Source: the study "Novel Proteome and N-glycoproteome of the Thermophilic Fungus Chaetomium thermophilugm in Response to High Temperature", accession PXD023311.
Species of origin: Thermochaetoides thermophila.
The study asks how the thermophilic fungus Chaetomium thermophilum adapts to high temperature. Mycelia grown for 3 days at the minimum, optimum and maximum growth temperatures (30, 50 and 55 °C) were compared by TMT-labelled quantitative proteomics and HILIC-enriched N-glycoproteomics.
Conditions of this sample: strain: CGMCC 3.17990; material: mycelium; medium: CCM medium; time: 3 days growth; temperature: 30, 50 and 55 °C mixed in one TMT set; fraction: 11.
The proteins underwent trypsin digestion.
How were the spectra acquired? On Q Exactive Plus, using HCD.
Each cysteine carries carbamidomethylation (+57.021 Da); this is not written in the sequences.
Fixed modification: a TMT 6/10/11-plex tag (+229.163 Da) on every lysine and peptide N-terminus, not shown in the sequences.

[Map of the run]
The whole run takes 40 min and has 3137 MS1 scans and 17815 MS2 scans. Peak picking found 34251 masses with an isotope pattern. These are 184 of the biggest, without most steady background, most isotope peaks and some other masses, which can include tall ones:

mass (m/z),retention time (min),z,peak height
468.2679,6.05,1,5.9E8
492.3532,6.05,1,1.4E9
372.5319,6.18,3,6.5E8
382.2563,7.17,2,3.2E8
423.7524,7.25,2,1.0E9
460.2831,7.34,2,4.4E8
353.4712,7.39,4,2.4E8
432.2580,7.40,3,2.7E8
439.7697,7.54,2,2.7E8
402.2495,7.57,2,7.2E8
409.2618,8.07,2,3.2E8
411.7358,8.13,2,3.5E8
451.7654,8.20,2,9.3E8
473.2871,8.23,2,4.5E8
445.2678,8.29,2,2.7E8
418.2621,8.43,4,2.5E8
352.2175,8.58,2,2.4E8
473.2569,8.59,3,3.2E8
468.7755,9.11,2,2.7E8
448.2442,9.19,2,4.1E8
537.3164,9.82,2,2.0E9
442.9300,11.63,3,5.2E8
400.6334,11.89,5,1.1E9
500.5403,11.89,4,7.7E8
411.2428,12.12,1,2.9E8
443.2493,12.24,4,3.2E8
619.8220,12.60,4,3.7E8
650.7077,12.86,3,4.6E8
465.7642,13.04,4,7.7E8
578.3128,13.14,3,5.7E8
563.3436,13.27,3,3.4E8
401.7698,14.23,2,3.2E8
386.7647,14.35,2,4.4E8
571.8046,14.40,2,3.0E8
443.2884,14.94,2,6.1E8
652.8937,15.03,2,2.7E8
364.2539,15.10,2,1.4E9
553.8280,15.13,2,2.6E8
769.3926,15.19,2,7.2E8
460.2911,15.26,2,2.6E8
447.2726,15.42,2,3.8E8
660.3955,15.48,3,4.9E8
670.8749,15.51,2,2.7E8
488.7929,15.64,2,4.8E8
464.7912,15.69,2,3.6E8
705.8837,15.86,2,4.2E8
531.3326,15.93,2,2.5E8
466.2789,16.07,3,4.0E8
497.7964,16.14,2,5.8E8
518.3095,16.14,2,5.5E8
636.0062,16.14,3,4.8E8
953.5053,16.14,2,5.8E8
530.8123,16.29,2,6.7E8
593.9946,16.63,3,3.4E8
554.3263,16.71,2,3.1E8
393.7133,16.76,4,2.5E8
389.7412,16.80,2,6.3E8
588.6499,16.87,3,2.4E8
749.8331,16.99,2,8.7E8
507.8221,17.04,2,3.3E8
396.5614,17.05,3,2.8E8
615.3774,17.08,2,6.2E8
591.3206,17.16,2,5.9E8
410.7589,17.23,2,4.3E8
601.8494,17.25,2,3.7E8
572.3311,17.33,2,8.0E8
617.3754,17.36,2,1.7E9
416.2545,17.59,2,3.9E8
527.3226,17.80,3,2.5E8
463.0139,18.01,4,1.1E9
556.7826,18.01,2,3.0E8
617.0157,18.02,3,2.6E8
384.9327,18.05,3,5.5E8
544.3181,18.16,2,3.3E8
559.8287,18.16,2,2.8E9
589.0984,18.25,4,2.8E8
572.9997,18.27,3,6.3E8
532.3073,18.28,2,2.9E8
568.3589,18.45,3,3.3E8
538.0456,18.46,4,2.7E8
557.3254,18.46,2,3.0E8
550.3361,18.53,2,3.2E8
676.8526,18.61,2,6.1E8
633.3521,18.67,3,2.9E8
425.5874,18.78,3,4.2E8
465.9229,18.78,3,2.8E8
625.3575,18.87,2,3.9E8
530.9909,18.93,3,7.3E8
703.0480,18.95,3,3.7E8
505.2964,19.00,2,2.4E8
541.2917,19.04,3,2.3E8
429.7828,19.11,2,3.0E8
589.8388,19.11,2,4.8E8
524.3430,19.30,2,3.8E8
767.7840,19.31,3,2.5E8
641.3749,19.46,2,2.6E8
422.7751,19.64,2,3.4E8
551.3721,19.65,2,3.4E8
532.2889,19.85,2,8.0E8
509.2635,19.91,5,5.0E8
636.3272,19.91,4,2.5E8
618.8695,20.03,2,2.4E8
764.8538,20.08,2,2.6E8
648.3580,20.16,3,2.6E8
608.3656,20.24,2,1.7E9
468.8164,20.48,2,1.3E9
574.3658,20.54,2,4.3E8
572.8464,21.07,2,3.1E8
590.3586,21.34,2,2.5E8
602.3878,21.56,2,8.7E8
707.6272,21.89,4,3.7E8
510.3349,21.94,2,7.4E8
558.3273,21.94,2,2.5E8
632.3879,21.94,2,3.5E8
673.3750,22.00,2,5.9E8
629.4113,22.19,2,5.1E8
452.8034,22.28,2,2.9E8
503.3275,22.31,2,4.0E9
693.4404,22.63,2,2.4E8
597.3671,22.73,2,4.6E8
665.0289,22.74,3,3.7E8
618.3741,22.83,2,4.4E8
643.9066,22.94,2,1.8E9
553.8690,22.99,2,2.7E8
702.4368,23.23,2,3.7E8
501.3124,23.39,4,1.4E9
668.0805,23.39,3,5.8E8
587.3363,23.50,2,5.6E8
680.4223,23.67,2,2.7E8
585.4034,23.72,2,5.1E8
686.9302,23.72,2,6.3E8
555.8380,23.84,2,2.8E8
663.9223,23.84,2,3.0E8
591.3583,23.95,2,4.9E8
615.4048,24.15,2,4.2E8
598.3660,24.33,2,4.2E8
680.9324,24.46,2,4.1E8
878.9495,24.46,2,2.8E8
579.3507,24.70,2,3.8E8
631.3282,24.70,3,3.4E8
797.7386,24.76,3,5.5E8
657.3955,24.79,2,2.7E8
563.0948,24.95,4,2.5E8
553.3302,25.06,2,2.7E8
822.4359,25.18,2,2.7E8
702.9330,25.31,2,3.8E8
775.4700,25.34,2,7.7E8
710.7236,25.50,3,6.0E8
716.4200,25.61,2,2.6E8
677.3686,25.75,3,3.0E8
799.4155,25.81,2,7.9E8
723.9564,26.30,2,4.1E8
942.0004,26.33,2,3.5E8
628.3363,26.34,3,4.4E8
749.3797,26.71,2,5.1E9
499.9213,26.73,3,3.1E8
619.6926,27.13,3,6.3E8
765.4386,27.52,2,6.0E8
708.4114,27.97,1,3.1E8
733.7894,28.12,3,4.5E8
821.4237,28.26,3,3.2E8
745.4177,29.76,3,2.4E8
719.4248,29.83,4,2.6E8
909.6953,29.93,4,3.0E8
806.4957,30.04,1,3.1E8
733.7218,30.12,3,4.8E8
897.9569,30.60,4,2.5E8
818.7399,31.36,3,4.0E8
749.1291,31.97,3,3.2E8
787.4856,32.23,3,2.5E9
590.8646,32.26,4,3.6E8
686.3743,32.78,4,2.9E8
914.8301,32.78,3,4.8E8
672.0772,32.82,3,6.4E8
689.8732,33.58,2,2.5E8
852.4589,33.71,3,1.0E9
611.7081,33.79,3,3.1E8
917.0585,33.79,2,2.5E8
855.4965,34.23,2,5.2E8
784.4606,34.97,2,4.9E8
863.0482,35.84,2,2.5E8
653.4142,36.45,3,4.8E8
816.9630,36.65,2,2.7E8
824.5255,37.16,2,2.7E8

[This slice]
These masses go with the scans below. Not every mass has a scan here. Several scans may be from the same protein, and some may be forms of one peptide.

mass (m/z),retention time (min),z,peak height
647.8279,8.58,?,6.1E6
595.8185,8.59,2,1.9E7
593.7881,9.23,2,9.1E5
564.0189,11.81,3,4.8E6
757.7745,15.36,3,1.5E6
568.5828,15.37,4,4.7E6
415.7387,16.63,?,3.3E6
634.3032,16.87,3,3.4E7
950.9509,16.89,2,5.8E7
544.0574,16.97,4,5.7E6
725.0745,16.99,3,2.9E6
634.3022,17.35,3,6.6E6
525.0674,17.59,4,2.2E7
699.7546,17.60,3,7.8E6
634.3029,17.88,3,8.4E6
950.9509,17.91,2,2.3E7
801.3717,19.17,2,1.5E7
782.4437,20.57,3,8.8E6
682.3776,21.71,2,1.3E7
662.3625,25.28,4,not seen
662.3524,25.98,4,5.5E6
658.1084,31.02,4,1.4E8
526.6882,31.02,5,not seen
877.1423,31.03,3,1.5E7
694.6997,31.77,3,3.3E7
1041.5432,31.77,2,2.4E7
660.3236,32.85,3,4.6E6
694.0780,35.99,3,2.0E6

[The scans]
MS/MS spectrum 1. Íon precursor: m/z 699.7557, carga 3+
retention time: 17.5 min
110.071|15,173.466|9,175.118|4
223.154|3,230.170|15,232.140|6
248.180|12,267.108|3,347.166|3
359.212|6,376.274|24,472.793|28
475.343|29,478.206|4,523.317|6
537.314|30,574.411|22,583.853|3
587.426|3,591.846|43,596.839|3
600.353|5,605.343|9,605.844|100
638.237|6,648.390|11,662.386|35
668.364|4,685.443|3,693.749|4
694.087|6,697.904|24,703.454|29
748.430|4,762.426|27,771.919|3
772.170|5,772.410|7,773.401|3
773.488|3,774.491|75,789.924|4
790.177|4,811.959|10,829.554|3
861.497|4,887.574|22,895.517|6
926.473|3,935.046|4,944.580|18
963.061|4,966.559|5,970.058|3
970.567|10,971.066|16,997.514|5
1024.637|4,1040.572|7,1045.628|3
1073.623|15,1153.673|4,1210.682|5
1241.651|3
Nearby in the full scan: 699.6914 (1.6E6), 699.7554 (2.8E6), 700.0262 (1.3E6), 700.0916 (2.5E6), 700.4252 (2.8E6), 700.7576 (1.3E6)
Best candidate: KLEDEHIAEVVK
Match confidence: 0.99
Fragment ions:
110.07: imm H
230.17: whole tag
267.11: internal EH
376.27: y1
472.79: b4^2
475.34: y2
537.31: b5^2
574.41: y3
587.43: b1
596.84: b6-18^2
605.84: b6^2
662.39: b7^2
685.44: y4-18
693.75: precursor-18^3
694.09: precursor-18^3 13C
697.90: b8^2
703.45: y4
762.43: b9^2
774.49: y5
811.96: b10^2
829.55: b3
861.50: b11^2
887.57: y6
944.58: b4
1024.64: y7
1045.63: a5
1073.62: b5
1153.67: y8
1210.68: b6

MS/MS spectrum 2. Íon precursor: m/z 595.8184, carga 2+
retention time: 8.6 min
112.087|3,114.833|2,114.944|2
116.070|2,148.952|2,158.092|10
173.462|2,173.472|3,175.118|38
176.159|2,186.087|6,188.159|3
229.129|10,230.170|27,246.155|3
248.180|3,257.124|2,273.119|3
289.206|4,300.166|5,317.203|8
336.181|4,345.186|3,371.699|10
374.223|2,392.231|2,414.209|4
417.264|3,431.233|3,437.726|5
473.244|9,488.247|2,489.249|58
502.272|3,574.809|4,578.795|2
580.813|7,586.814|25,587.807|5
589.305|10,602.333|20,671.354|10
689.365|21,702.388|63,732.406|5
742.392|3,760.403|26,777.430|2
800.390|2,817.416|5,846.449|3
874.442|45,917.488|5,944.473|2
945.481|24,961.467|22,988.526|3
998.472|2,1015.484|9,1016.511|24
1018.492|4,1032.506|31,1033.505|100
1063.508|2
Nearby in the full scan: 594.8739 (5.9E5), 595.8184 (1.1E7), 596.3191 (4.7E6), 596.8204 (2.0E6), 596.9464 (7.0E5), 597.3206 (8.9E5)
Best candidate: SGDISANAAR
Match confidence: 0.99
Fragment ions:
112.09: imm R-17
158.09: y1-17
175.12: y1
186.09: internal AN
229.13: y2-17
230.17: whole tag
246.16: y2
257.12: internal ANA
273.12: internal SAN
289.21: a1
300.17: y3-17
317.20: b1
374.22: b2
414.21: y4-17
431.23: y4
437.73: y9^2
489.25: b3
502.27: y5
586.81: precursor-18^2
589.31: y6
602.33: b4
671.35: b5-18
689.37: b5
702.39: y7
732.41: a6
742.39: b6-18
760.40: b6
800.39: y8-17
817.42: y8
846.45: a7
874.44: b7
917.49: a8
945.48: b8
988.53: a9
1016.51: b9

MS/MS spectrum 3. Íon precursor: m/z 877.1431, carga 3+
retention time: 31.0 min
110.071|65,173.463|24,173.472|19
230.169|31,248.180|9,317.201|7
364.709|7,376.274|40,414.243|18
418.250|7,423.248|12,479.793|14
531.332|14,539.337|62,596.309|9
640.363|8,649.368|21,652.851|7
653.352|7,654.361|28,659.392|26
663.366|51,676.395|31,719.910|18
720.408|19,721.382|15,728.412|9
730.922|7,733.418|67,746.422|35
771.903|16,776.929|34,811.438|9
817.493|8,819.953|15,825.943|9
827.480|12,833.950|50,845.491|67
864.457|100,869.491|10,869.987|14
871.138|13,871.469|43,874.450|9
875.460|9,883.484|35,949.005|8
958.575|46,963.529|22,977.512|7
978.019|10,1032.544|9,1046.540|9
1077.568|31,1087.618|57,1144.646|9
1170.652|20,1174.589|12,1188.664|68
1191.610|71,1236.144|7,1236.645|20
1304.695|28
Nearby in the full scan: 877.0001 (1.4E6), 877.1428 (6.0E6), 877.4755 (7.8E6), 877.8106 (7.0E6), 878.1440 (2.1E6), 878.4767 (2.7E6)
Best candidate: STLQSVIETHINNVMGHYK
Match confidence: 0.99
Fragment ions:
110.07: imm H
230.17: whole tag
317.20: b1
376.27: y1
418.25: b2
531.33: b3
539.34: y2
596.31: y8^2
652.85: y9^2
653.35: y9^2 13C
654.36: b10-18^2
659.39: b4
663.37: b10^2
676.40: y3
719.91: b11^2
720.41: b11^2 13C
721.38: y10^2
728.41: b5-18
733.42: y4
746.42: b5
771.90: y11^2
776.93: b12^2
817.49: a6
827.48: b6-18
833.95: b13^2
845.49: b6
864.46: y5
871.14: precursor-18^3
871.47: precursor-17^3
883.48: b14^2
949.01: b15^2
958.58: b7
963.53: y6
977.51: b16^2
978.02: b16^2 13C
1077.57: y7
1087.62: b8
1170.65: b9-18
1174.59: y8-17
1188.66: b9
1191.61: y8
1304.70: y9

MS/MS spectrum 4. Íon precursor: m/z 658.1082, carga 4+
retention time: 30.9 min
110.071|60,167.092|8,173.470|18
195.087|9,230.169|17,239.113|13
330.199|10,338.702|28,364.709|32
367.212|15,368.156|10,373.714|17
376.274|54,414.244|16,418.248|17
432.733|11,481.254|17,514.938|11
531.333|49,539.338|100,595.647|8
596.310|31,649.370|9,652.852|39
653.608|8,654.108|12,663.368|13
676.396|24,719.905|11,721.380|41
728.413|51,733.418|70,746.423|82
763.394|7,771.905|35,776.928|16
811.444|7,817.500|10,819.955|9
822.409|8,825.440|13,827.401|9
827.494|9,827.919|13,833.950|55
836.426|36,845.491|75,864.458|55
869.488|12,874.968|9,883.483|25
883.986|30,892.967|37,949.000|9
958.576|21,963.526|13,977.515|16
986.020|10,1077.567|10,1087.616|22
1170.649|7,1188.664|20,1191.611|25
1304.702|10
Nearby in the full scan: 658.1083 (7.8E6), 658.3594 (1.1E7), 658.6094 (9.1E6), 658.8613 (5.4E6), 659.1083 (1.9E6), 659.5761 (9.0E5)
The same neutral mass as scan 3, at another charge and at about the same time. Shared peaks include scan 3's y6, y7, y8, y8^2, y9, y9^2, y10^2 and y11^2.
Best candidate: STLQSVIETHINNVMGHYK
Match confidence: 0.99
Fragment ions:
110.07: imm H
167.09: internal GH-28
195.09: internal GH
230.17: whole tag
239.11: internal TH
338.70: y3^2
367.21: y4^2
368.16: internal ETH
376.27: y1
418.25: b2
432.73: y5^2
481.25: y10^3
514.94: y11^3
531.33: b3
539.34: y2
595.65: y13^3
596.31: y8^2
652.85: y9^2
653.61: precursor-18^4
663.37: b10^2
676.40: y3
719.91: b11^2
721.38: y10^2
728.41: b5-18
733.42: y4
746.42: b5
763.39: y11-17^2
771.91: y11^2
776.93: b12^2
817.50: a6
825.44: b13-17^2
827.92: y12-17^2
833.95: b13^2
836.43: y12^2
845.49: b6
864.46: y5
874.97: b14-17^2
883.48: b14^2
883.99: b14^2 13C
892.97: y13^2
949.00: b15^2
958.58: b7
963.53: y6
977.52: b16^2
986.02: y15^2
1077.57: y7
1087.62: b8
1170.65: b9-18
1188.66: b9
1191.61: y8
1304.70: y9

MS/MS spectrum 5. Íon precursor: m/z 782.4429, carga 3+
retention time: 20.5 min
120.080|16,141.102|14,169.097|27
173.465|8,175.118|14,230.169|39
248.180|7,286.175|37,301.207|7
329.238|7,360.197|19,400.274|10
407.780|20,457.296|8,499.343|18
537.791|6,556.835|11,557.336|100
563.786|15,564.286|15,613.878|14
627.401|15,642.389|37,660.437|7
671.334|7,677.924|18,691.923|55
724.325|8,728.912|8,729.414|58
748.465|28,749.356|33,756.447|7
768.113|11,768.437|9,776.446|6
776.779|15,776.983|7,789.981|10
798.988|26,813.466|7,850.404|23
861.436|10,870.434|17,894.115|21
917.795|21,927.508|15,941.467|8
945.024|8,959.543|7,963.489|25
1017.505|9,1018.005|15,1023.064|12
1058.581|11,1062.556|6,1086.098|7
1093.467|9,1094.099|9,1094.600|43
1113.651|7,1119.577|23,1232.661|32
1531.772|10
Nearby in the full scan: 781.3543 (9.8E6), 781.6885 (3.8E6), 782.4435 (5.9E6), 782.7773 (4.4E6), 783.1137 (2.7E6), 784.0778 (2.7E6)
Best candidate: AGVKPSDIGVITPYEGQR
Match confidence: 0.99
Fragment ions:
175.12: y1
230.17: whole tag
301.21: b1
360.20: y3
407.78: b4^2
457.30: b3
557.34: b7^2
613.88: b8^2
642.39: b9^2
691.92: b10^2
748.47: b11^2
749.36: y6
776.45: precursor-18^3
776.78: precursor-18^3 13C
789.98: b12-18^2
798.99: b12^2
850.40: y7
945.02: y15^2
963.49: y8
1023.06: y17^2
1062.56: y9
1086.10: b17^2
1119.58: y10
1232.66: y11
1531.77: y14

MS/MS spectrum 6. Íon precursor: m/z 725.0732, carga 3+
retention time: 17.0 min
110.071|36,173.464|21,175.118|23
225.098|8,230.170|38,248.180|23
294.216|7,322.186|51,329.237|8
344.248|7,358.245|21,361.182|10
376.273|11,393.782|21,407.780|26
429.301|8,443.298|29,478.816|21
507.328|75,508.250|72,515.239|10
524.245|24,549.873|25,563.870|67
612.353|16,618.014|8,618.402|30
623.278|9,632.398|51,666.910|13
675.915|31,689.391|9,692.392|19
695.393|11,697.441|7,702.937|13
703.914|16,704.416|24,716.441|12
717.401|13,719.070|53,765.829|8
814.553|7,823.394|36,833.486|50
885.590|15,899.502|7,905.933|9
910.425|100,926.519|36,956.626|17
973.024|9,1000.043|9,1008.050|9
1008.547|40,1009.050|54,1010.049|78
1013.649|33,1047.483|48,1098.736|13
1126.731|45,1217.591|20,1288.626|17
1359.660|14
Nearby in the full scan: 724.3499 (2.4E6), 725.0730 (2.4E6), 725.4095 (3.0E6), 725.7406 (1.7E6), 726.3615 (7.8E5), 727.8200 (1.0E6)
Best candidate: KQVAAGLHSVTDGEFR
Match confidence: 0.99
Fragment ions:
110.07: imm H
175.12: y1
225.10: internal HS
230.17: whole tag
294.22: b1^2
322.19: y2
358.25: b2^2
407.78: b3^2
443.30: b4^2
478.82: b5^2
507.33: b6^2
508.25: y4
515.24: y9-18^2
524.25: y9^2
563.87: b7^2
623.28: y5
632.40: b8^2
666.91: b9-18^2
675.92: b9^2
716.44: b10-18^2
719.07: precursor-18^3
814.55: b3
823.39: y7
833.49: b12^2
885.59: b4
910.43: y8
926.52: b14^2
956.63: b5
1000.04: b15^2
1013.65: b6
1047.48: y9
1098.74: a7
1126.73: b7
1217.59: y11
1288.63: y12
1359.66: y13

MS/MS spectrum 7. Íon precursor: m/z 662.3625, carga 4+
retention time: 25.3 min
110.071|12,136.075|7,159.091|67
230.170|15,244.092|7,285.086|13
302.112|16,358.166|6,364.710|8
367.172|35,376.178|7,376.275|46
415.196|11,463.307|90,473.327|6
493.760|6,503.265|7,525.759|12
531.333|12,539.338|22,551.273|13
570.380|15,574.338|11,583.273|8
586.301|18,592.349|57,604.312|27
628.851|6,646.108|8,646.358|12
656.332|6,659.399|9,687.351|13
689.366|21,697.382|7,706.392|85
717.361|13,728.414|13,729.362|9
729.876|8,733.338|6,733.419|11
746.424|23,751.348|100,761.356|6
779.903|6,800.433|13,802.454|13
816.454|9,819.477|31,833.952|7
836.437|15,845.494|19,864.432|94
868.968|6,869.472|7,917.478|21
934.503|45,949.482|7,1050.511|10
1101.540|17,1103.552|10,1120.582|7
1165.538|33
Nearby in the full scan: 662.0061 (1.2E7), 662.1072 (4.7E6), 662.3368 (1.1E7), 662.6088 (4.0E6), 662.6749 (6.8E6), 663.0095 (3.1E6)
Best candidate: STLQSVIETHINNVM[+15.9949]GHYK selected as M+1
Match confidence: 0.90
Fragment ions:
110.07: imm H
136.08: imm Y
230.17: whole tag
376.28: y1
531.33: b3
539.34: y2
604.31: y8^2
646.11: precursor-64^4
646.36: precursor-64^4 13C
659.40: b4
728.41: b5-18
733.42: y4
746.42: b5
779.90: y11^2
816.45: y5-64
833.95: b13^2
845.49: b6

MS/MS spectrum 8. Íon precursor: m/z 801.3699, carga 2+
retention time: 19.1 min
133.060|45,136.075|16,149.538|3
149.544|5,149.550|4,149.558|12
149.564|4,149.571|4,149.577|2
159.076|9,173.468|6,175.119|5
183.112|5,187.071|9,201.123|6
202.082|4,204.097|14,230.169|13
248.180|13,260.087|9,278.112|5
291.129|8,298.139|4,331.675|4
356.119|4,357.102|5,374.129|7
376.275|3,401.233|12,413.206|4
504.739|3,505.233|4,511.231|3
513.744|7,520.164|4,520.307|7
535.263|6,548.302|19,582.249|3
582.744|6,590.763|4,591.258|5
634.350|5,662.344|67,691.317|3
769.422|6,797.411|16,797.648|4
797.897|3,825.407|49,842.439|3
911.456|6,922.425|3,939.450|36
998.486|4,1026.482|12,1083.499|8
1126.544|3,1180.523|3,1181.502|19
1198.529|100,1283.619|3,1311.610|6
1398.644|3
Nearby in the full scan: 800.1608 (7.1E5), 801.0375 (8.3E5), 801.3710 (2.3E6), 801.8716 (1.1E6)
Best candidate: GNFNYNSGDISAN
Match confidence: 0.99
Fragment ions:
133.06: y1
136.08: imm Y
159.08: internal SA
183.11: internal IS-18
187.07: y2-17
201.12: internal IS
202.08: internal NS
204.10: y2
230.17: whole tag
260.09: internal SGD
278.11: internal NY
291.13: y3
374.13: internal NSGD
401.23: b2
520.31: a3
548.30: b3
634.35: a4
662.34: b4
797.41: a5
825.41: b5
911.46: a6
922.43: b6-17
939.45: b6
998.49: a7
1026.48: b7
1083.50: b8
1180.52: b9-18
1181.50: b9-17
1198.53: b9
1283.62: a10
1311.61: b10
1398.64: b11

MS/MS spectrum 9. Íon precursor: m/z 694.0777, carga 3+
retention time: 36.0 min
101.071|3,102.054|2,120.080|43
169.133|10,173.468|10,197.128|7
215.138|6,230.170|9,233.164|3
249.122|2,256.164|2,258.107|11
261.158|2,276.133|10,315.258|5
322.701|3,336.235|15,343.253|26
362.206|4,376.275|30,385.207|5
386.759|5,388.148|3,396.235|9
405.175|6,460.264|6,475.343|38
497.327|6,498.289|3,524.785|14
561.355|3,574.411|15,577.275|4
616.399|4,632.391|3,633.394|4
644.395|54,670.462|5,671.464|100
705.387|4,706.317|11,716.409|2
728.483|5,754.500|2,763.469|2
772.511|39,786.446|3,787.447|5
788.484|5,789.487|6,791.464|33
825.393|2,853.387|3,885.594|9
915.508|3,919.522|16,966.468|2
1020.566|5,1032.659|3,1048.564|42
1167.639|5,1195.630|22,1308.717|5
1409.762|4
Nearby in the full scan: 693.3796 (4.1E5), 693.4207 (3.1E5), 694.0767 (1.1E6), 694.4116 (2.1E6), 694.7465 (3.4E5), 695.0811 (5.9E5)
Best candidate: IPGFFQEFITPVVK
Match confidence: 0.99
Fragment ions:
101.07: imm Q
102.05: imm E
120.08: imm F
169.13: internal PV-28
197.13: internal PV
215.14: internal IT
230.17: whole tag
233.16: internal FI-28
258.11: internal QE
261.16: internal FI
276.13: internal FQ
315.26: a1
336.24: y4^2
343.25: b1
362.21: internal FIT
376.28: y1
386.76: y5^2
405.18: internal FQE
475.34: y2
497.33: b3
574.41: y3
577.28: internal PGFFQ
616.40: a4
644.40: b4
671.46: y4
706.32: internal PGFFQE
754.50: y5-18
763.47: a5
772.51: y5
791.46: b5
885.59: y6
919.52: b6
1020.57: a7
1032.66: y7
1048.56: b7
1167.64: a8
1195.63: b8
1308.72: b9
1409.76: b10

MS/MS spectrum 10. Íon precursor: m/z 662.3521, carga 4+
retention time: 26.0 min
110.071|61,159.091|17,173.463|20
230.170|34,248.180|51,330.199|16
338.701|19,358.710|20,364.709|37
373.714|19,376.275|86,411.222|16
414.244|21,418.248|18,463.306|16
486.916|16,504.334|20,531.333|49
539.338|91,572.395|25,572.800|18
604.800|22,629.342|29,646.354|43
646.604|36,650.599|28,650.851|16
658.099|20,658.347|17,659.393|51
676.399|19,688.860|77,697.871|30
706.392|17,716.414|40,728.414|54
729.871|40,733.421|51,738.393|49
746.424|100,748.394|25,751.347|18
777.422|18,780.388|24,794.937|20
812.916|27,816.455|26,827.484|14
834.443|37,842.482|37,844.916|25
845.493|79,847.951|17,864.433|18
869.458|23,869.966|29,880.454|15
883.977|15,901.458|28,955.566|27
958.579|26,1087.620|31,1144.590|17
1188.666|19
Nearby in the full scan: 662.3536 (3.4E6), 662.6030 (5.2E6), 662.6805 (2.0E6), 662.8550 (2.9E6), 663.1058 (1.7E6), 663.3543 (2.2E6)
Against scan 3, this peptide measures about 16.97 Da heavier. Recurring here: scan 3's b6, b7, b8, b9, y1, y2, y3 and y4. Moved by the same mass, divided by the ion's charge: that scan's y8^2 to 604.80, y10^2 to 729.87, y11^2 to 780.39.
Best candidate: STLQSVIETHIN[+0.9840]NVM[+15.9949]GHYK
Match confidence: 0.75
Other contenders: STLQSVIETHINN[+0.9840]VM[+15.9949]GHYK, 0.20
Same sequence; the site is what is uncertain.
Fragment ions, assuming the first:
110.07: imm H
230.17: whole tag
338.70: y3^2
376.28: y1
418.25: b2
486.92: y10^3
531.33: b3
539.34: y2
572.80: y8-64^2
604.80: y8^2
646.35: precursor-64^4
646.60: precursor-64^4 13C
658.10: precursor-17^4
658.35: precursor-17^4 13C
659.39: b4
676.40: y3
697.87: y10-64^2
728.41: b5-18
729.87: y10^2
733.42: y4
746.42: b5
748.39: y11-64^2
777.42: b12^2
780.39: y11^2
812.92: y12-64^2
816.46: y5-64
827.48: b6-18
834.44: b13^2
844.92: y12^2
845.49: b6
869.46: y13-64^2
869.97: y13-64^2 13C
880.45: y5
883.98: b14^2
901.46: y13^2
958.58: b7
1087.62: b8
1144.59: y8-64
1188.67: b9

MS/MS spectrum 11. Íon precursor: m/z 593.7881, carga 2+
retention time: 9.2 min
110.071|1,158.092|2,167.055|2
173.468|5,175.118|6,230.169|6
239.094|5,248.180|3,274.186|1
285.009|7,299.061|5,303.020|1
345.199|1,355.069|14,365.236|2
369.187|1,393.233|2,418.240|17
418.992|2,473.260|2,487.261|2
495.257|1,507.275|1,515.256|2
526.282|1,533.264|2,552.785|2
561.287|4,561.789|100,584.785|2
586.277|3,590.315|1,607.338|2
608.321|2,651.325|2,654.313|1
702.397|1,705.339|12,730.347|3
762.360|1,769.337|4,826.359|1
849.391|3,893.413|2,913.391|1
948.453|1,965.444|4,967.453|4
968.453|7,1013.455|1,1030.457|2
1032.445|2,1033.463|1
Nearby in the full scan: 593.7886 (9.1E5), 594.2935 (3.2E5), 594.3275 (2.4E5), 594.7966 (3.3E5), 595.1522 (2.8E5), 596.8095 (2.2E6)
Best candidate: YGGM[+15.9949]N[+0.9840]GSVR
Match confidence: 0.99
Fragment ions:
158.09: y1-17
175.12: y1
230.17: whole tag
274.19: y2
365.24: a1
393.23: b1
418.24: y4
507.28: b3
515.26: y5-18
533.26: y5
561.79: precursor-64^2
584.79: precursor-18^2
590.32: b4-64
654.31: b4
705.34: b5-64
730.35: y8-64
762.36: b6-64
769.34: b5
826.36: b6
849.39: b7-64
913.39: b7
948.45: b8-64

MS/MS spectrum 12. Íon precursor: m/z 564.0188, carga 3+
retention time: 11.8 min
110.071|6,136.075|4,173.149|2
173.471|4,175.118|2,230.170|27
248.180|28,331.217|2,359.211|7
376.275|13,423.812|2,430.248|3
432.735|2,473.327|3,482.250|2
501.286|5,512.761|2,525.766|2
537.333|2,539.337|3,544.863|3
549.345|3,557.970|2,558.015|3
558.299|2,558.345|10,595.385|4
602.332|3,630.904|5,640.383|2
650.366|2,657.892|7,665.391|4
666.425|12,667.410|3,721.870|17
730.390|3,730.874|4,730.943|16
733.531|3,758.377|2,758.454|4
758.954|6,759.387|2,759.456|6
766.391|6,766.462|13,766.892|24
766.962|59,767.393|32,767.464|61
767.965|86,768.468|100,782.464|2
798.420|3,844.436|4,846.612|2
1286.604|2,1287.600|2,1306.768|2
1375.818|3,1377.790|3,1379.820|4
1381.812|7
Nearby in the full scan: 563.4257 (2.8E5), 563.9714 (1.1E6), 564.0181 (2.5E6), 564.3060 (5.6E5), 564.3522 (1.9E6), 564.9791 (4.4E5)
Best candidate: EAATQNLKK
Match confidence: 0.90
Fragment ions:
230.17: whole tag
331.22: a1
359.21: b1
376.28: y1
423.81: y3^2
430.25: b2
501.29: b3
544.86: y5^2
558.02: precursor-18^3
558.35: precursor-17^3
595.39: y6^2
602.33: b4
630.90: y7^2
657.89: b8^2
666.43: y8^2
730.39: b5
733.53: y2
844.44: b6
846.61: y3

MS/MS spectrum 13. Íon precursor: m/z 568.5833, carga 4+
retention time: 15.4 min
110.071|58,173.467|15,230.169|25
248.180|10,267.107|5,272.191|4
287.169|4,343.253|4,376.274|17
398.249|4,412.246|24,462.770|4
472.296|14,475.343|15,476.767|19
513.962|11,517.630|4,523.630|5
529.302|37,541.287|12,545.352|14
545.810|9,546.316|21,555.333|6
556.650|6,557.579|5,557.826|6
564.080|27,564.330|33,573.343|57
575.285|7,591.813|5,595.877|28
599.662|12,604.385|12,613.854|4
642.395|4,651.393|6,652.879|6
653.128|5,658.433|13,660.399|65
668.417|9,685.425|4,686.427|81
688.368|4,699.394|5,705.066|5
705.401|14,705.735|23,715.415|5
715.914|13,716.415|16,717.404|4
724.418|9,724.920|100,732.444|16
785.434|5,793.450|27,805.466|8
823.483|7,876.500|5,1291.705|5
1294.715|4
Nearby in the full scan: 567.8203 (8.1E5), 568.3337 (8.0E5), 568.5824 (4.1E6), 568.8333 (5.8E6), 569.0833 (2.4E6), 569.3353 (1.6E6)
Best candidate: LETIHEETKQEVK
Match confidence: 0.99
Fragment ions:
110.07: imm H
230.17: whole tag
267.11: internal HE
343.25: b1
376.27: y1
412.25: b5^2
472.30: b2
475.34: y2
476.77: b6^2
513.96: b9^3
529.30: y9^3
541.29: b7^2
545.35: y5^2
555.33: b3-18
556.65: b10^3
564.08: precursor-18^4
564.33: precursor-17^4
573.34: b3
591.81: b8^2
595.88: y6^2
599.66: b11^3
604.39: y3
651.39: y7-18^2
658.43: a4
660.40: y7^2
668.42: b4-18
686.43: b4
715.42: y4-17
715.91: y8-18^2
716.42: internal ETKQ
724.92: y8^2
732.44: y4
793.45: y9^2
823.48: b5

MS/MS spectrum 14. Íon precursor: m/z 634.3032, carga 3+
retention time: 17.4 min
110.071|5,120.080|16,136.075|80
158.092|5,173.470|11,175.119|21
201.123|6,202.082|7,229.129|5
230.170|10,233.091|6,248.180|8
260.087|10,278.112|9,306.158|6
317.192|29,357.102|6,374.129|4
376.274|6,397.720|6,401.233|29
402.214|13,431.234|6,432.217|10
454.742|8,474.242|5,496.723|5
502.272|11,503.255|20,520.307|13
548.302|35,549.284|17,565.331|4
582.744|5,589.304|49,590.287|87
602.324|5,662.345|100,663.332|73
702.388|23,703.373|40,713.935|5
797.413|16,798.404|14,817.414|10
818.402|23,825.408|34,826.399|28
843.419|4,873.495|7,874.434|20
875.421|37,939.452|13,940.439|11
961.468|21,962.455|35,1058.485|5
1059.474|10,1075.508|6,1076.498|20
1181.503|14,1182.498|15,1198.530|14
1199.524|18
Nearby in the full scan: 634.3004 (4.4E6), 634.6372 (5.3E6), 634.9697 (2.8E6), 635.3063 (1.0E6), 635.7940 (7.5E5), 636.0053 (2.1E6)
Compared with scan 8, the neutral mass is about 299.16 Da heavier. Shared peaks include that scan's b2, b3, b4, b5, b6 and b9. Moved by the same mass: scan 8's y1 to 432.22 (y4 here), y2 to 503.26 (y5 here), y3 to 590.29 (y6 here).
Best candidate: GNFNYNSGDISAN[+0.9840]AAR
Match confidence: 0.90
Fragment ions:
120.08: imm F
136.08: imm Y
158.09: y1-17
175.12: y1
201.12: internal IS
202.08: internal NS
229.13: y2-17
230.17: whole tag
260.09: internal SGD
278.11: internal NY
317.19: y3
374.13: internal NSGD
401.23: b2
432.22: y4
503.26: y5
520.31: a3
548.30: b3
590.29: y6
662.35: b4
703.37: y7
797.41: a5
818.40: y8
825.41: b5
875.42: y9
939.45: b6
962.46: y10
1058.49: y11-18
1059.47: y11-17
1076.50: y11
1181.50: b9-17
1182.50: b9-17 13C
1198.53: b9
1199.52: b9 13C

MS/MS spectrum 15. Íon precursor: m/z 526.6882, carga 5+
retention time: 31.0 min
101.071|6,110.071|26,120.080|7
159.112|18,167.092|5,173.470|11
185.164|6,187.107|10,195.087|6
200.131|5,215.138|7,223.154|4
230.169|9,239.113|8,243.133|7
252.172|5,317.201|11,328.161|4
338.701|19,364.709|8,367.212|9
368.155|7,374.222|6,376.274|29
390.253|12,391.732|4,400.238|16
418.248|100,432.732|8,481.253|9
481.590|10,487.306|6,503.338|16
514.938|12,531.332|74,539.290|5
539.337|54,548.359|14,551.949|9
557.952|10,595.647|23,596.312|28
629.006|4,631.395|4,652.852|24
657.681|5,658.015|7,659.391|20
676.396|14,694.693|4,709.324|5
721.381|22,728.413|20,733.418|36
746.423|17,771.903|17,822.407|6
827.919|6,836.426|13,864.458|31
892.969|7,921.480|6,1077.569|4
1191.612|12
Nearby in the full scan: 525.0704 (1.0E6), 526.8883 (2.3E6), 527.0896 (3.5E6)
The same neutral mass as scan 4, in a different charge state and at about the same time. The peaks in common include scan 4's y9^2, y10^2, y10^3, y11^2, y11^3, y12^2, y13^2 and y13^3.
Best candidate: STLQSVIETHINNVMGHYK
Match confidence: 0.99
Fragment ions:
101.07: imm Q
110.07: imm H
159.11: internal SV-28
167.09: internal GH-28
187.11: internal SV
195.09: internal GH
215.14: internal TL
230.17: whole tag
239.11: internal TH
243.13: internal IE
317.20: b1
328.16: internal NNV
338.70: y3^2
367.21: y4^2
368.16: internal ETH
376.27: y1
390.25: a2
400.24: b2-18
418.25: b2
432.73: y5^2
481.25: y10^3
481.59: y10^3 13C
503.34: a3
514.94: y11^3
531.33: b3
539.29: y7^2
539.34: y2
557.95: y12^3
595.65: y13^3
596.31: y8^2
631.40: a4
652.85: y9^2
657.68: y15^3
658.02: y15^3 13C
659.39: b4
676.40: y3
721.38: y10^2
728.41: b5-18
733.42: y4
746.42: b5
771.90: y11^2
827.92: y12-17^2
836.43: y12^2
864.46: y5
892.97: y13^2
1077.57: y7
1191.61: y8

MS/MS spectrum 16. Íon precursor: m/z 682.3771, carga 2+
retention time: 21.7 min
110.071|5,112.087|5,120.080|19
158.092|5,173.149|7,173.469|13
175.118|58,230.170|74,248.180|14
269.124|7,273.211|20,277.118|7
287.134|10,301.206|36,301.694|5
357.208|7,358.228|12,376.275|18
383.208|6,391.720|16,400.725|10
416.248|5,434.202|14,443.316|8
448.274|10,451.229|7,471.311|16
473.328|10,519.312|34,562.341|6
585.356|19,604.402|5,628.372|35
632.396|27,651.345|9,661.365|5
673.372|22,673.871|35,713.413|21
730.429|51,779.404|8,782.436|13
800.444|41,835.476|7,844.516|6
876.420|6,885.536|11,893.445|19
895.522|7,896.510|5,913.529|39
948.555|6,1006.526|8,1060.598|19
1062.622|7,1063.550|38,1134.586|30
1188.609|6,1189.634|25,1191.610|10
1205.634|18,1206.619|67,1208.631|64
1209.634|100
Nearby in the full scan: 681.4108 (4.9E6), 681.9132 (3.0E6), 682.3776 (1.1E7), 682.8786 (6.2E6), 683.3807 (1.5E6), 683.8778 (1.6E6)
Best candidate: AGLNQSLFER
Match confidence: 0.99
Fragment ions:
112.09: imm R-17
120.08: imm F
158.09: y1-17
175.12: y1
230.17: whole tag
273.21: a1
277.12: internal FE
287.13: y2-17
301.21: b1
358.23: b2
434.20: y3-17
443.32: a3
451.23: y3
471.31: b3
585.36: b4
651.35: y5
673.37: precursor-18^2
673.87: precursor-17^2
713.41: b5
779.40: y6
782.44: b6-18
800.44: b6
876.42: y7-17
885.54: a7
893.45: y7
895.52: b7-18
913.53: b7
1006.53: y8
1060.60: b8
1063.55: y9
1189.63: b9
Looks chimeric with: AFAIPAGEK, 2+, precursor 681.41. Ions: y1 376.28, b2 448.27, b3 519.31, y3 562.34, b4 632.40, y5 730.43

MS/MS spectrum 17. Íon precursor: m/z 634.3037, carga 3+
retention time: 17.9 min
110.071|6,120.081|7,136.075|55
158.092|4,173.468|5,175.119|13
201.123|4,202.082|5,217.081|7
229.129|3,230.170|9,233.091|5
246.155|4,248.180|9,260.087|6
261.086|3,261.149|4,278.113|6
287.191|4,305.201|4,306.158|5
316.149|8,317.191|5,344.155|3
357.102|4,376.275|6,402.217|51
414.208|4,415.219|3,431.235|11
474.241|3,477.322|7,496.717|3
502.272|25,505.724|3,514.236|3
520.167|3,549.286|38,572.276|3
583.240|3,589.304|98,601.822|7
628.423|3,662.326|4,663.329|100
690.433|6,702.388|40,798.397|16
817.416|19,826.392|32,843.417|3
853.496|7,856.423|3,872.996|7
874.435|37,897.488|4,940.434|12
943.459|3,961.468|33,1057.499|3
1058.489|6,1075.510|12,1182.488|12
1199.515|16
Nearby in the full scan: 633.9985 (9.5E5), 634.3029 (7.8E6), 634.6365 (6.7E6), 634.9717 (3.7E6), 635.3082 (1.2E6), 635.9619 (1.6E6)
Relative to scan 2, the neutral mass is about 710.27 Da heavier. Recurring here: scan 2's y1, y2, y4, y5, y6, y7 and y8. Shifted by that mass: that scan's b3 to 1199.52 (b9 here).
Best candidate: GN[+0.9840]FNYNSGDISANAAR
Match confidence: 0.99
Fragment ions:
120.08: imm F
136.08: imm Y
158.09: y1-17
175.12: y1
201.12: internal IS
202.08: internal NS
229.13: y2-17
230.17: whole tag
246.16: y2
260.09: internal SGD
278.11: internal NY
287.19: b1
316.15: internal DIS
317.19: y3
344.16: internal SANA
402.22: b2
414.21: y4-17
431.24: y4
502.27: y5
549.29: b3
572.28: y6-17
589.30: y6
663.33: b4
702.39: y7
798.40: a5
817.42: y8
826.39: b5
856.42: y9-18
874.44: y9
940.43: b6
943.46: y10-18
961.47: y10
1057.50: y11-18
1058.49: y11-17
1075.51: y11
1182.49: b9-17
1199.52: b9

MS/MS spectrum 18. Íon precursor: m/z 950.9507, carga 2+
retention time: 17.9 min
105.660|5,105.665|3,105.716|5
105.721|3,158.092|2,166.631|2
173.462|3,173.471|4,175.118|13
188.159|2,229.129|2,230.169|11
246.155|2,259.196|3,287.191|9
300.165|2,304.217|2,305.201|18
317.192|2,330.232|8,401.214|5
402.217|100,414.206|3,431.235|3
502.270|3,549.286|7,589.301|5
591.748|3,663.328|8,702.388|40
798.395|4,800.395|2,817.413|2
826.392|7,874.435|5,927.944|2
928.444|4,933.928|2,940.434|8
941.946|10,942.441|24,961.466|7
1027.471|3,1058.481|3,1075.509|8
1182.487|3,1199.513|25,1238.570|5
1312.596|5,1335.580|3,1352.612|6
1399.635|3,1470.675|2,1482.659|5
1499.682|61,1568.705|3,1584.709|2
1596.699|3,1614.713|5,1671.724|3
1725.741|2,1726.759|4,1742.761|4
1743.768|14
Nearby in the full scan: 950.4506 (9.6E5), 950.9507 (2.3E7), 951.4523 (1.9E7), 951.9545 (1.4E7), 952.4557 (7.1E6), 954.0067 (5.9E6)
Same neutral mass as scan 17, at another charge and at about the same time. The peaks in common include scan 17's y4, y5, y6, y7, y8, y9, y10 and y11.
Best candidate: GN[+0.9840]FNYNSGDISANAAR
Match confidence: 0.99
Fragment ions:
158.09: y1-17
175.12: y1
229.13: y2-17
230.17: whole tag
246.16: y2
259.20: a1
287.19: b1
300.17: y3-17
317.19: y3
402.22: b2
414.21: y4-17
431.24: y4
502.27: y5
549.29: b3
589.30: y6
663.33: b4
702.39: y7
798.40: a5
800.40: y8-17
817.41: y8
826.39: b5
874.44: y9
940.43: b6
941.95: precursor-18^2
942.44: precursor-17^2
961.47: y10
1027.47: b7
1058.48: y11-17
1075.51: y11
1182.49: b9-17
1199.51: b9
1238.57: y12
1312.60: b10
1335.58: y13-17
1352.61: y13
1399.64: b11
1470.68: b12
1482.66: y14-17
1499.68: y14
1584.71: b13
1596.70: y15-18
1614.71: y15

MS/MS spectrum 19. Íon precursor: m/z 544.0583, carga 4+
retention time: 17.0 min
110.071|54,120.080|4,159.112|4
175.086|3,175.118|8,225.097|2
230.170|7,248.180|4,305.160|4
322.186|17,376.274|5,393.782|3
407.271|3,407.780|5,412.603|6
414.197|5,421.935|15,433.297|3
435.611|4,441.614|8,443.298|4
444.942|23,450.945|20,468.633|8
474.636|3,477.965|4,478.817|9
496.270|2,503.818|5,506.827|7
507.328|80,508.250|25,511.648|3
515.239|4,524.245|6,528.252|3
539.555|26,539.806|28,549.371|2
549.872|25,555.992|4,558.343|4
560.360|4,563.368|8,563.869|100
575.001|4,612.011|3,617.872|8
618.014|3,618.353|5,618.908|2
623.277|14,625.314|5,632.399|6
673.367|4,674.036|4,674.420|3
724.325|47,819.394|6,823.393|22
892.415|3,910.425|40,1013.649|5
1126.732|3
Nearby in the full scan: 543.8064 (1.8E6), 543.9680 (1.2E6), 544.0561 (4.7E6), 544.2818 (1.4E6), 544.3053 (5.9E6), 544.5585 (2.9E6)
The same neutral mass as scan 6, in a different charge state and at about the same time. Shared peaks include scan 6's b8^2, y1, y2, y4, y5, y7, y8 and y9^2.
Best candidate: KQVAAGLHSVTDGEFR
Match confidence: 0.99
Fragment ions:
110.07: imm H
120.08: imm F
175.12: y1
225.10: internal HS
230.17: whole tag
305.16: y2-17
322.19: y2
407.78: b3^2
421.94: b8^3
443.30: b4^2
450.95: b9^3
478.82: b5^2
507.33: b6^2
508.25: y4
515.24: y9-18^2
524.25: y9^2
539.56: precursor-18^4
539.81: precursor-17^4
555.99: b12^3
563.87: b7^2
575.00: b13^3
618.01: b14^3
618.35: b14^3 13C
623.28: y5
632.40: b8^2
724.33: y6
823.39: y7
892.42: y8-18
910.43: y8
1013.65: b6
1126.73: b7

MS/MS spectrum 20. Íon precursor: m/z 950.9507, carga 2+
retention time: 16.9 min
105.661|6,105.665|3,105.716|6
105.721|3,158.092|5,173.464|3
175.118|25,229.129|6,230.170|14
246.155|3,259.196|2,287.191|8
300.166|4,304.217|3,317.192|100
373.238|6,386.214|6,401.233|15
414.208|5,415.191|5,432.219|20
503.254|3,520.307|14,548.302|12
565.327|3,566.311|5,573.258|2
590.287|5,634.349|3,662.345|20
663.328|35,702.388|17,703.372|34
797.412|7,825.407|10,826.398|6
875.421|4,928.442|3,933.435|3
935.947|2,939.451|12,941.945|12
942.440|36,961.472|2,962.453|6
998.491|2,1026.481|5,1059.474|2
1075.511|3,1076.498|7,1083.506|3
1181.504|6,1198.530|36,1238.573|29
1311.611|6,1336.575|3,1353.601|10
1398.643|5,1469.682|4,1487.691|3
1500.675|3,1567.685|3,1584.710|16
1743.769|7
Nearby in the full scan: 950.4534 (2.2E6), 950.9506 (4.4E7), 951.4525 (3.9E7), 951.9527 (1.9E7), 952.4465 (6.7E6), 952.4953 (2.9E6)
The same precursor as scan 18. A modification may sit on another residue here, which would move the fragments between the two sites. The peaks in common include that scan's b1, b13, y1, y2 and y3.
Best candidate: GNFNYNSGDISAN[+0.9840]AAR
Match confidence: 0.99
Fragment ions:
158.09: y1-17
175.12: y1
229.13: y2-17
230.17: whole tag
246.16: y2
259.20: a1
287.19: b1
300.17: y3-17
317.19: y3
373.24: a2
401.23: b2
414.21: y4-18
415.19: y4-17
432.22: y4
503.25: y5
520.31: a3
548.30: b3
573.26: y6-17
590.29: y6
634.35: a4
662.35: b4
703.37: y7
797.41: a5
825.41: b5
875.42: y9
939.45: b6
941.95: precursor-18^2
942.44: precursor-17^2
962.45: y10
998.49: a7
1026.48: b7
1059.47: y11-17
1076.50: y11
1083.51: b8
1181.50: b9-17
1198.53: b9
1311.61: b10
1336.58: y13-17
1353.60: y13
1398.64: b11
1469.68: b12
1500.68: y14
1567.69: b13-17
1584.71: b13

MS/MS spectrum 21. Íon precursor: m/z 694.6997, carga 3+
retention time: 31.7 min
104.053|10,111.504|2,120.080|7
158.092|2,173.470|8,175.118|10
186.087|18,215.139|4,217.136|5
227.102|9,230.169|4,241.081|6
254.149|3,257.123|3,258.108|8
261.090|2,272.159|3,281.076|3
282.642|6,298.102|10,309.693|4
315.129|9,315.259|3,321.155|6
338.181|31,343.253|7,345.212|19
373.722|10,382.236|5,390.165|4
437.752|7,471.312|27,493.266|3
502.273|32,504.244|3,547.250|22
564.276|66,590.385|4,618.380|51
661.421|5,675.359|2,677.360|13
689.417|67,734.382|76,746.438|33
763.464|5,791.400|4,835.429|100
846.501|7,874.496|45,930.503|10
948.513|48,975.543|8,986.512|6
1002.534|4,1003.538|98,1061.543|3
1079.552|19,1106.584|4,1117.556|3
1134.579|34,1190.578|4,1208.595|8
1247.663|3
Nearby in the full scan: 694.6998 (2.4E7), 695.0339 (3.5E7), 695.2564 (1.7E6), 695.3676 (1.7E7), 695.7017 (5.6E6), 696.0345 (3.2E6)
Best candidate: IQFAGQEMLTGLPEYR
Match confidence: 0.99
Fragment ions:
104.05: imm M
120.08: imm F
158.09: y1-17
175.12: y1
186.09: internal GQ
215.14: internal LT
227.10: internal PE
230.17: whole tag
254.15: internal LTG-18
257.12: internal AGQ
258.11: internal QE
261.09: internal EM
272.16: internal LTG
282.64: y4^2
315.13: internal GQE
315.26: a1
321.16: y2-17
338.18: y2
343.25: b1
390.17: internal PEY
471.31: b2
547.25: y4-17
564.28: y4
590.39: a3
618.38: b3
661.42: a4
677.36: y5
689.42: b4
734.38: y6
746.44: b5
835.43: y7
846.50: a6
874.50: b6
930.50: y8-18
948.51: y8
975.54: a7
986.51: b7-17
1003.54: b7
1061.54: y9-18
1079.55: y9
1106.58: a8
1117.56: b8-17
1134.58: b8
1190.58: y10-18
1208.60: y10
1247.66: b9

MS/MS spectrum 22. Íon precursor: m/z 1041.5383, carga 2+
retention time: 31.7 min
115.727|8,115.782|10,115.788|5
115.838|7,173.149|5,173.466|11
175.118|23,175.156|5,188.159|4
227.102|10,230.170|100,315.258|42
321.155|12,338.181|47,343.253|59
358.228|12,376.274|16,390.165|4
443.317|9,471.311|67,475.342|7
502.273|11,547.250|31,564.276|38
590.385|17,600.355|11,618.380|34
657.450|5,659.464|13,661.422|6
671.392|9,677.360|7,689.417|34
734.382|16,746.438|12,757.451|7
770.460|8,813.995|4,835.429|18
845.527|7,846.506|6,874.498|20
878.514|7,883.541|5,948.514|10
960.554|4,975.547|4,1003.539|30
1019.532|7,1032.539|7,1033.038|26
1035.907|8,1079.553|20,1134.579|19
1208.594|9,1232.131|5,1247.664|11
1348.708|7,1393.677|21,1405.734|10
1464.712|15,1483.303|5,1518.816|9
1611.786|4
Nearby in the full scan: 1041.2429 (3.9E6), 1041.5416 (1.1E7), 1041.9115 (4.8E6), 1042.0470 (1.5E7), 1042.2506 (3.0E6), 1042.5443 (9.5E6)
Same neutral mass as scan 21, in a different charge state and at about the same time. Shared peaks include that scan's y2, y4, y5, y6, y7, y8, y9 and y10.
Best candidate: IQFAGQEMLTGLPEYR
Match confidence: 0.90
Fragment ions:
175.12: y1
227.10: internal PE
230.17: whole tag
315.26: a1
321.16: y2-17
338.18: y2
343.25: b1
390.17: internal PEY
443.32: a2
471.31: b2
547.25: y4-17
564.28: y4
590.39: a3
618.38: b3
661.42: a4
677.36: y5
689.42: b4
734.38: y6
746.44: b5
835.43: y7
846.51: a6
874.50: b6
948.51: y8
975.55: a7
1003.54: b7
1032.54: precursor-18^2
1033.04: precursor-17^2
1079.55: y9
1134.58: b8
1208.59: y10
1247.66: b9
1348.71: b10
1393.68: y12
1405.73: b11
1464.71: y13
1518.82: b12
1611.79: y14
Looks chimeric with: QLEAVLSEGKIEYNEDADALVK, 3+, precursor 1041.25. Ions: y1 376.27, y2 475.34, b3 600.36, y4 659.46, b4 671.39, b5 770.46, y6 845.53, b6 883.54, y7 960.55

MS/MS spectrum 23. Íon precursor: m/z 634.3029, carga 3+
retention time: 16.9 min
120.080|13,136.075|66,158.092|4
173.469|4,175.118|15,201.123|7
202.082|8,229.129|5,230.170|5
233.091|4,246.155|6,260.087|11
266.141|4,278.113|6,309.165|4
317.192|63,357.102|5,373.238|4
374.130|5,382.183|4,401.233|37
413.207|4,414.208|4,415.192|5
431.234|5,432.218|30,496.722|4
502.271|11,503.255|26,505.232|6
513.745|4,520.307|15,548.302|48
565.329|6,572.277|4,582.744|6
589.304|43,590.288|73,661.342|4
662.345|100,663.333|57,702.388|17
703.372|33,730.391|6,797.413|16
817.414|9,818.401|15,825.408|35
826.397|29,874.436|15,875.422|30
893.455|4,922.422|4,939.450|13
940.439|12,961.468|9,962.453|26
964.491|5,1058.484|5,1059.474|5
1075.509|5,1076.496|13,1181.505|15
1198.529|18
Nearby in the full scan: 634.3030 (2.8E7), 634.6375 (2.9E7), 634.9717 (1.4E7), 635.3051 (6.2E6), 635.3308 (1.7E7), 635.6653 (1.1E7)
The same neutral mass as scan 18, in a different charge state. A modification may sit on another residue here, which would move the fragments between the two sites. The peaks in common include that scan's y1, y2 and y3.
Best candidate: GNFNYNSGDISAN[+0.9840]AAR
Match confidence: 0.99
Fragment ions:
120.08: imm F
136.08: imm Y
158.09: y1-17
175.12: y1
201.12: internal IS
202.08: internal NS
229.13: y2-17
230.17: whole tag
246.16: y2
260.09: internal SGD
278.11: internal NY
317.19: y3
373.24: a2
374.13: internal NSGD
401.23: b2
414.21: y4-18
415.19: y4-17
432.22: y4
503.26: y5
520.31: a3
548.30: b3
572.28: y6-18
590.29: y6
662.35: b4
703.37: y7
797.41: a5
818.40: y8
825.41: b5
875.42: y9
922.42: b6-17
939.45: b6
962.45: y10
1058.48: y11-18
1059.47: y11-17
1076.50: y11
1181.51: b9-17
1198.53: b9

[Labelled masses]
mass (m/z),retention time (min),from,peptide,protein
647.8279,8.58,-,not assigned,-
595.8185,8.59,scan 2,SGDISANAAR,Beta-xylanase (G0SBF1)
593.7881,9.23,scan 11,YGGM[+15.9949]N[+0.9840]GSVR,Eliminates the production of nonsense-containing-like protein (G0SE91)
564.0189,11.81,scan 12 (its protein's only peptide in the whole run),EAATQNLKK,Phosphatase PP2A regulatory subunit A/Splicing factor 3B subunit 1-like HEAT repeat domain-containing protein (G0S6I9) (rests on one peptide)
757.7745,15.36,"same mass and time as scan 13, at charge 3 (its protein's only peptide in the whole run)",LETIHEETKQEVK,Putative sequence-specific DNA binding protein (G0SHD3) (rests on one peptide)
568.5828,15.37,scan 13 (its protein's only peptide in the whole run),LETIHEETKQEVK,Putative sequence-specific DNA binding protein (G0SHD3) (rests on one peptide)
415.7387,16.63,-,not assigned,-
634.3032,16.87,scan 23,GNFNYNSGDISAN[+0.9840]AAR,Beta-xylanase (G0SBF1)
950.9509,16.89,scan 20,GNFNYNSGDISAN[+0.9840]AAR,Beta-xylanase (G0SBF1)
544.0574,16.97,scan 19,KQVAAGLHSVTDGEFR,Cobalamin-independent methionine synthase MetE C-terminal/archaeal domain-containing protein (G0S313)
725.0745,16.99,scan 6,KQVAAGLHSVTDGEFR,Cobalamin-independent methionine synthase MetE C-terminal/archaeal domain-containing protein (G0S313)
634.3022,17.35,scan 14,GNFNYNSGDISAN[+0.9840]AAR,Beta-xylanase (G0SBF1)
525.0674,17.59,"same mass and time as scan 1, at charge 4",KLEDEHIAEVVK,Cobalamin-independent methionine synthase MetE C-terminal/archaeal domain-containing protein (G0S313)
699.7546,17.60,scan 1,KLEDEHIAEVVK,Cobalamin-independent methionine synthase MetE C-terminal/archaeal domain-containing protein (G0S313)
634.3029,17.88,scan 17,GN[+0.9840]FNYNSGDISANAAR,Beta-xylanase (G0SBF1)
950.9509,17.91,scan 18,GN[+0.9840]FNYNSGDISANAAR,Beta-xylanase (G0SBF1)
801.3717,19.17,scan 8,GNFNYNSGDISAN,Beta-xylanase (G0SBF1)
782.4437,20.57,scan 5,AGVKPSDIGVITPYEGQR,Eliminates the production of nonsense-containing-like protein (G0SE91)
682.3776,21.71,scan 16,AGLNQSLFER,Eliminates the production of nonsense-containing-like protein (G0SE91)
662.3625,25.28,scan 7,STLQSVIETHINNVM[+15.9949]GHYK selected as M+1,Beta-xylanase (G0SBF1)
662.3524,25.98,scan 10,STLQSVIETHIN[+0.9840]NVM[+15.9949]GHYK (site uncertain),Beta-xylanase (G0SBF1)
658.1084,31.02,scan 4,STLQSVIETHINNVMGHYK,Beta-xylanase (G0SBF1)
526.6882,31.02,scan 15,STLQSVIETHINNVMGHYK,Beta-xylanase (G0SBF1)
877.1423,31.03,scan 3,STLQSVIETHINNVMGHYK,Beta-xylanase (G0SBF1)
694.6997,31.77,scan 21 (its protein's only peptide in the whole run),IQFAGQEMLTGLPEYR,Uracil catabolism protein (G0S764) (rests on one peptide)
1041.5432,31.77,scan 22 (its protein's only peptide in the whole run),IQFAGQEMLTGLPEYR,Uracil catabolism protein (G0S764) (rests on one peptide)
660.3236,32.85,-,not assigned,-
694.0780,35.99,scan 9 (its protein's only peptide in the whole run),IPGFFQEFITPVVK,DNA topoisomerase 2 (G0S8N4) (rests on one peptide)

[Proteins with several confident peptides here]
- Scans 1, 6 and 19: 2 peptides of Cobalamin-independent methionine synthase MetE C-terminal/archaeal domain-containing protein (CTHT_0019270, G0S313, Chaetomium thermophilum). These scans cover residues 42-69 of its 384 residues.
- Scans 2, 3, 4, 7, 8, 10, 14, 15, 17, 18, 20 and 23: 4 peptides of Beta-xylanase (CTHT_0050050, G0SBF1, Chaetomium thermophilum). These scans cover residues 77-92 and 121-139 of its 628 residues.
- Scans 5, 11 and 16: 3 peptides of Eliminates the production of nonsense-containing-like protein (CTHT_0062910, G0SE91, Chaetomium thermophilum). These scans cover residues 664-673, 769-786 and 930-938 of its 1098 residues.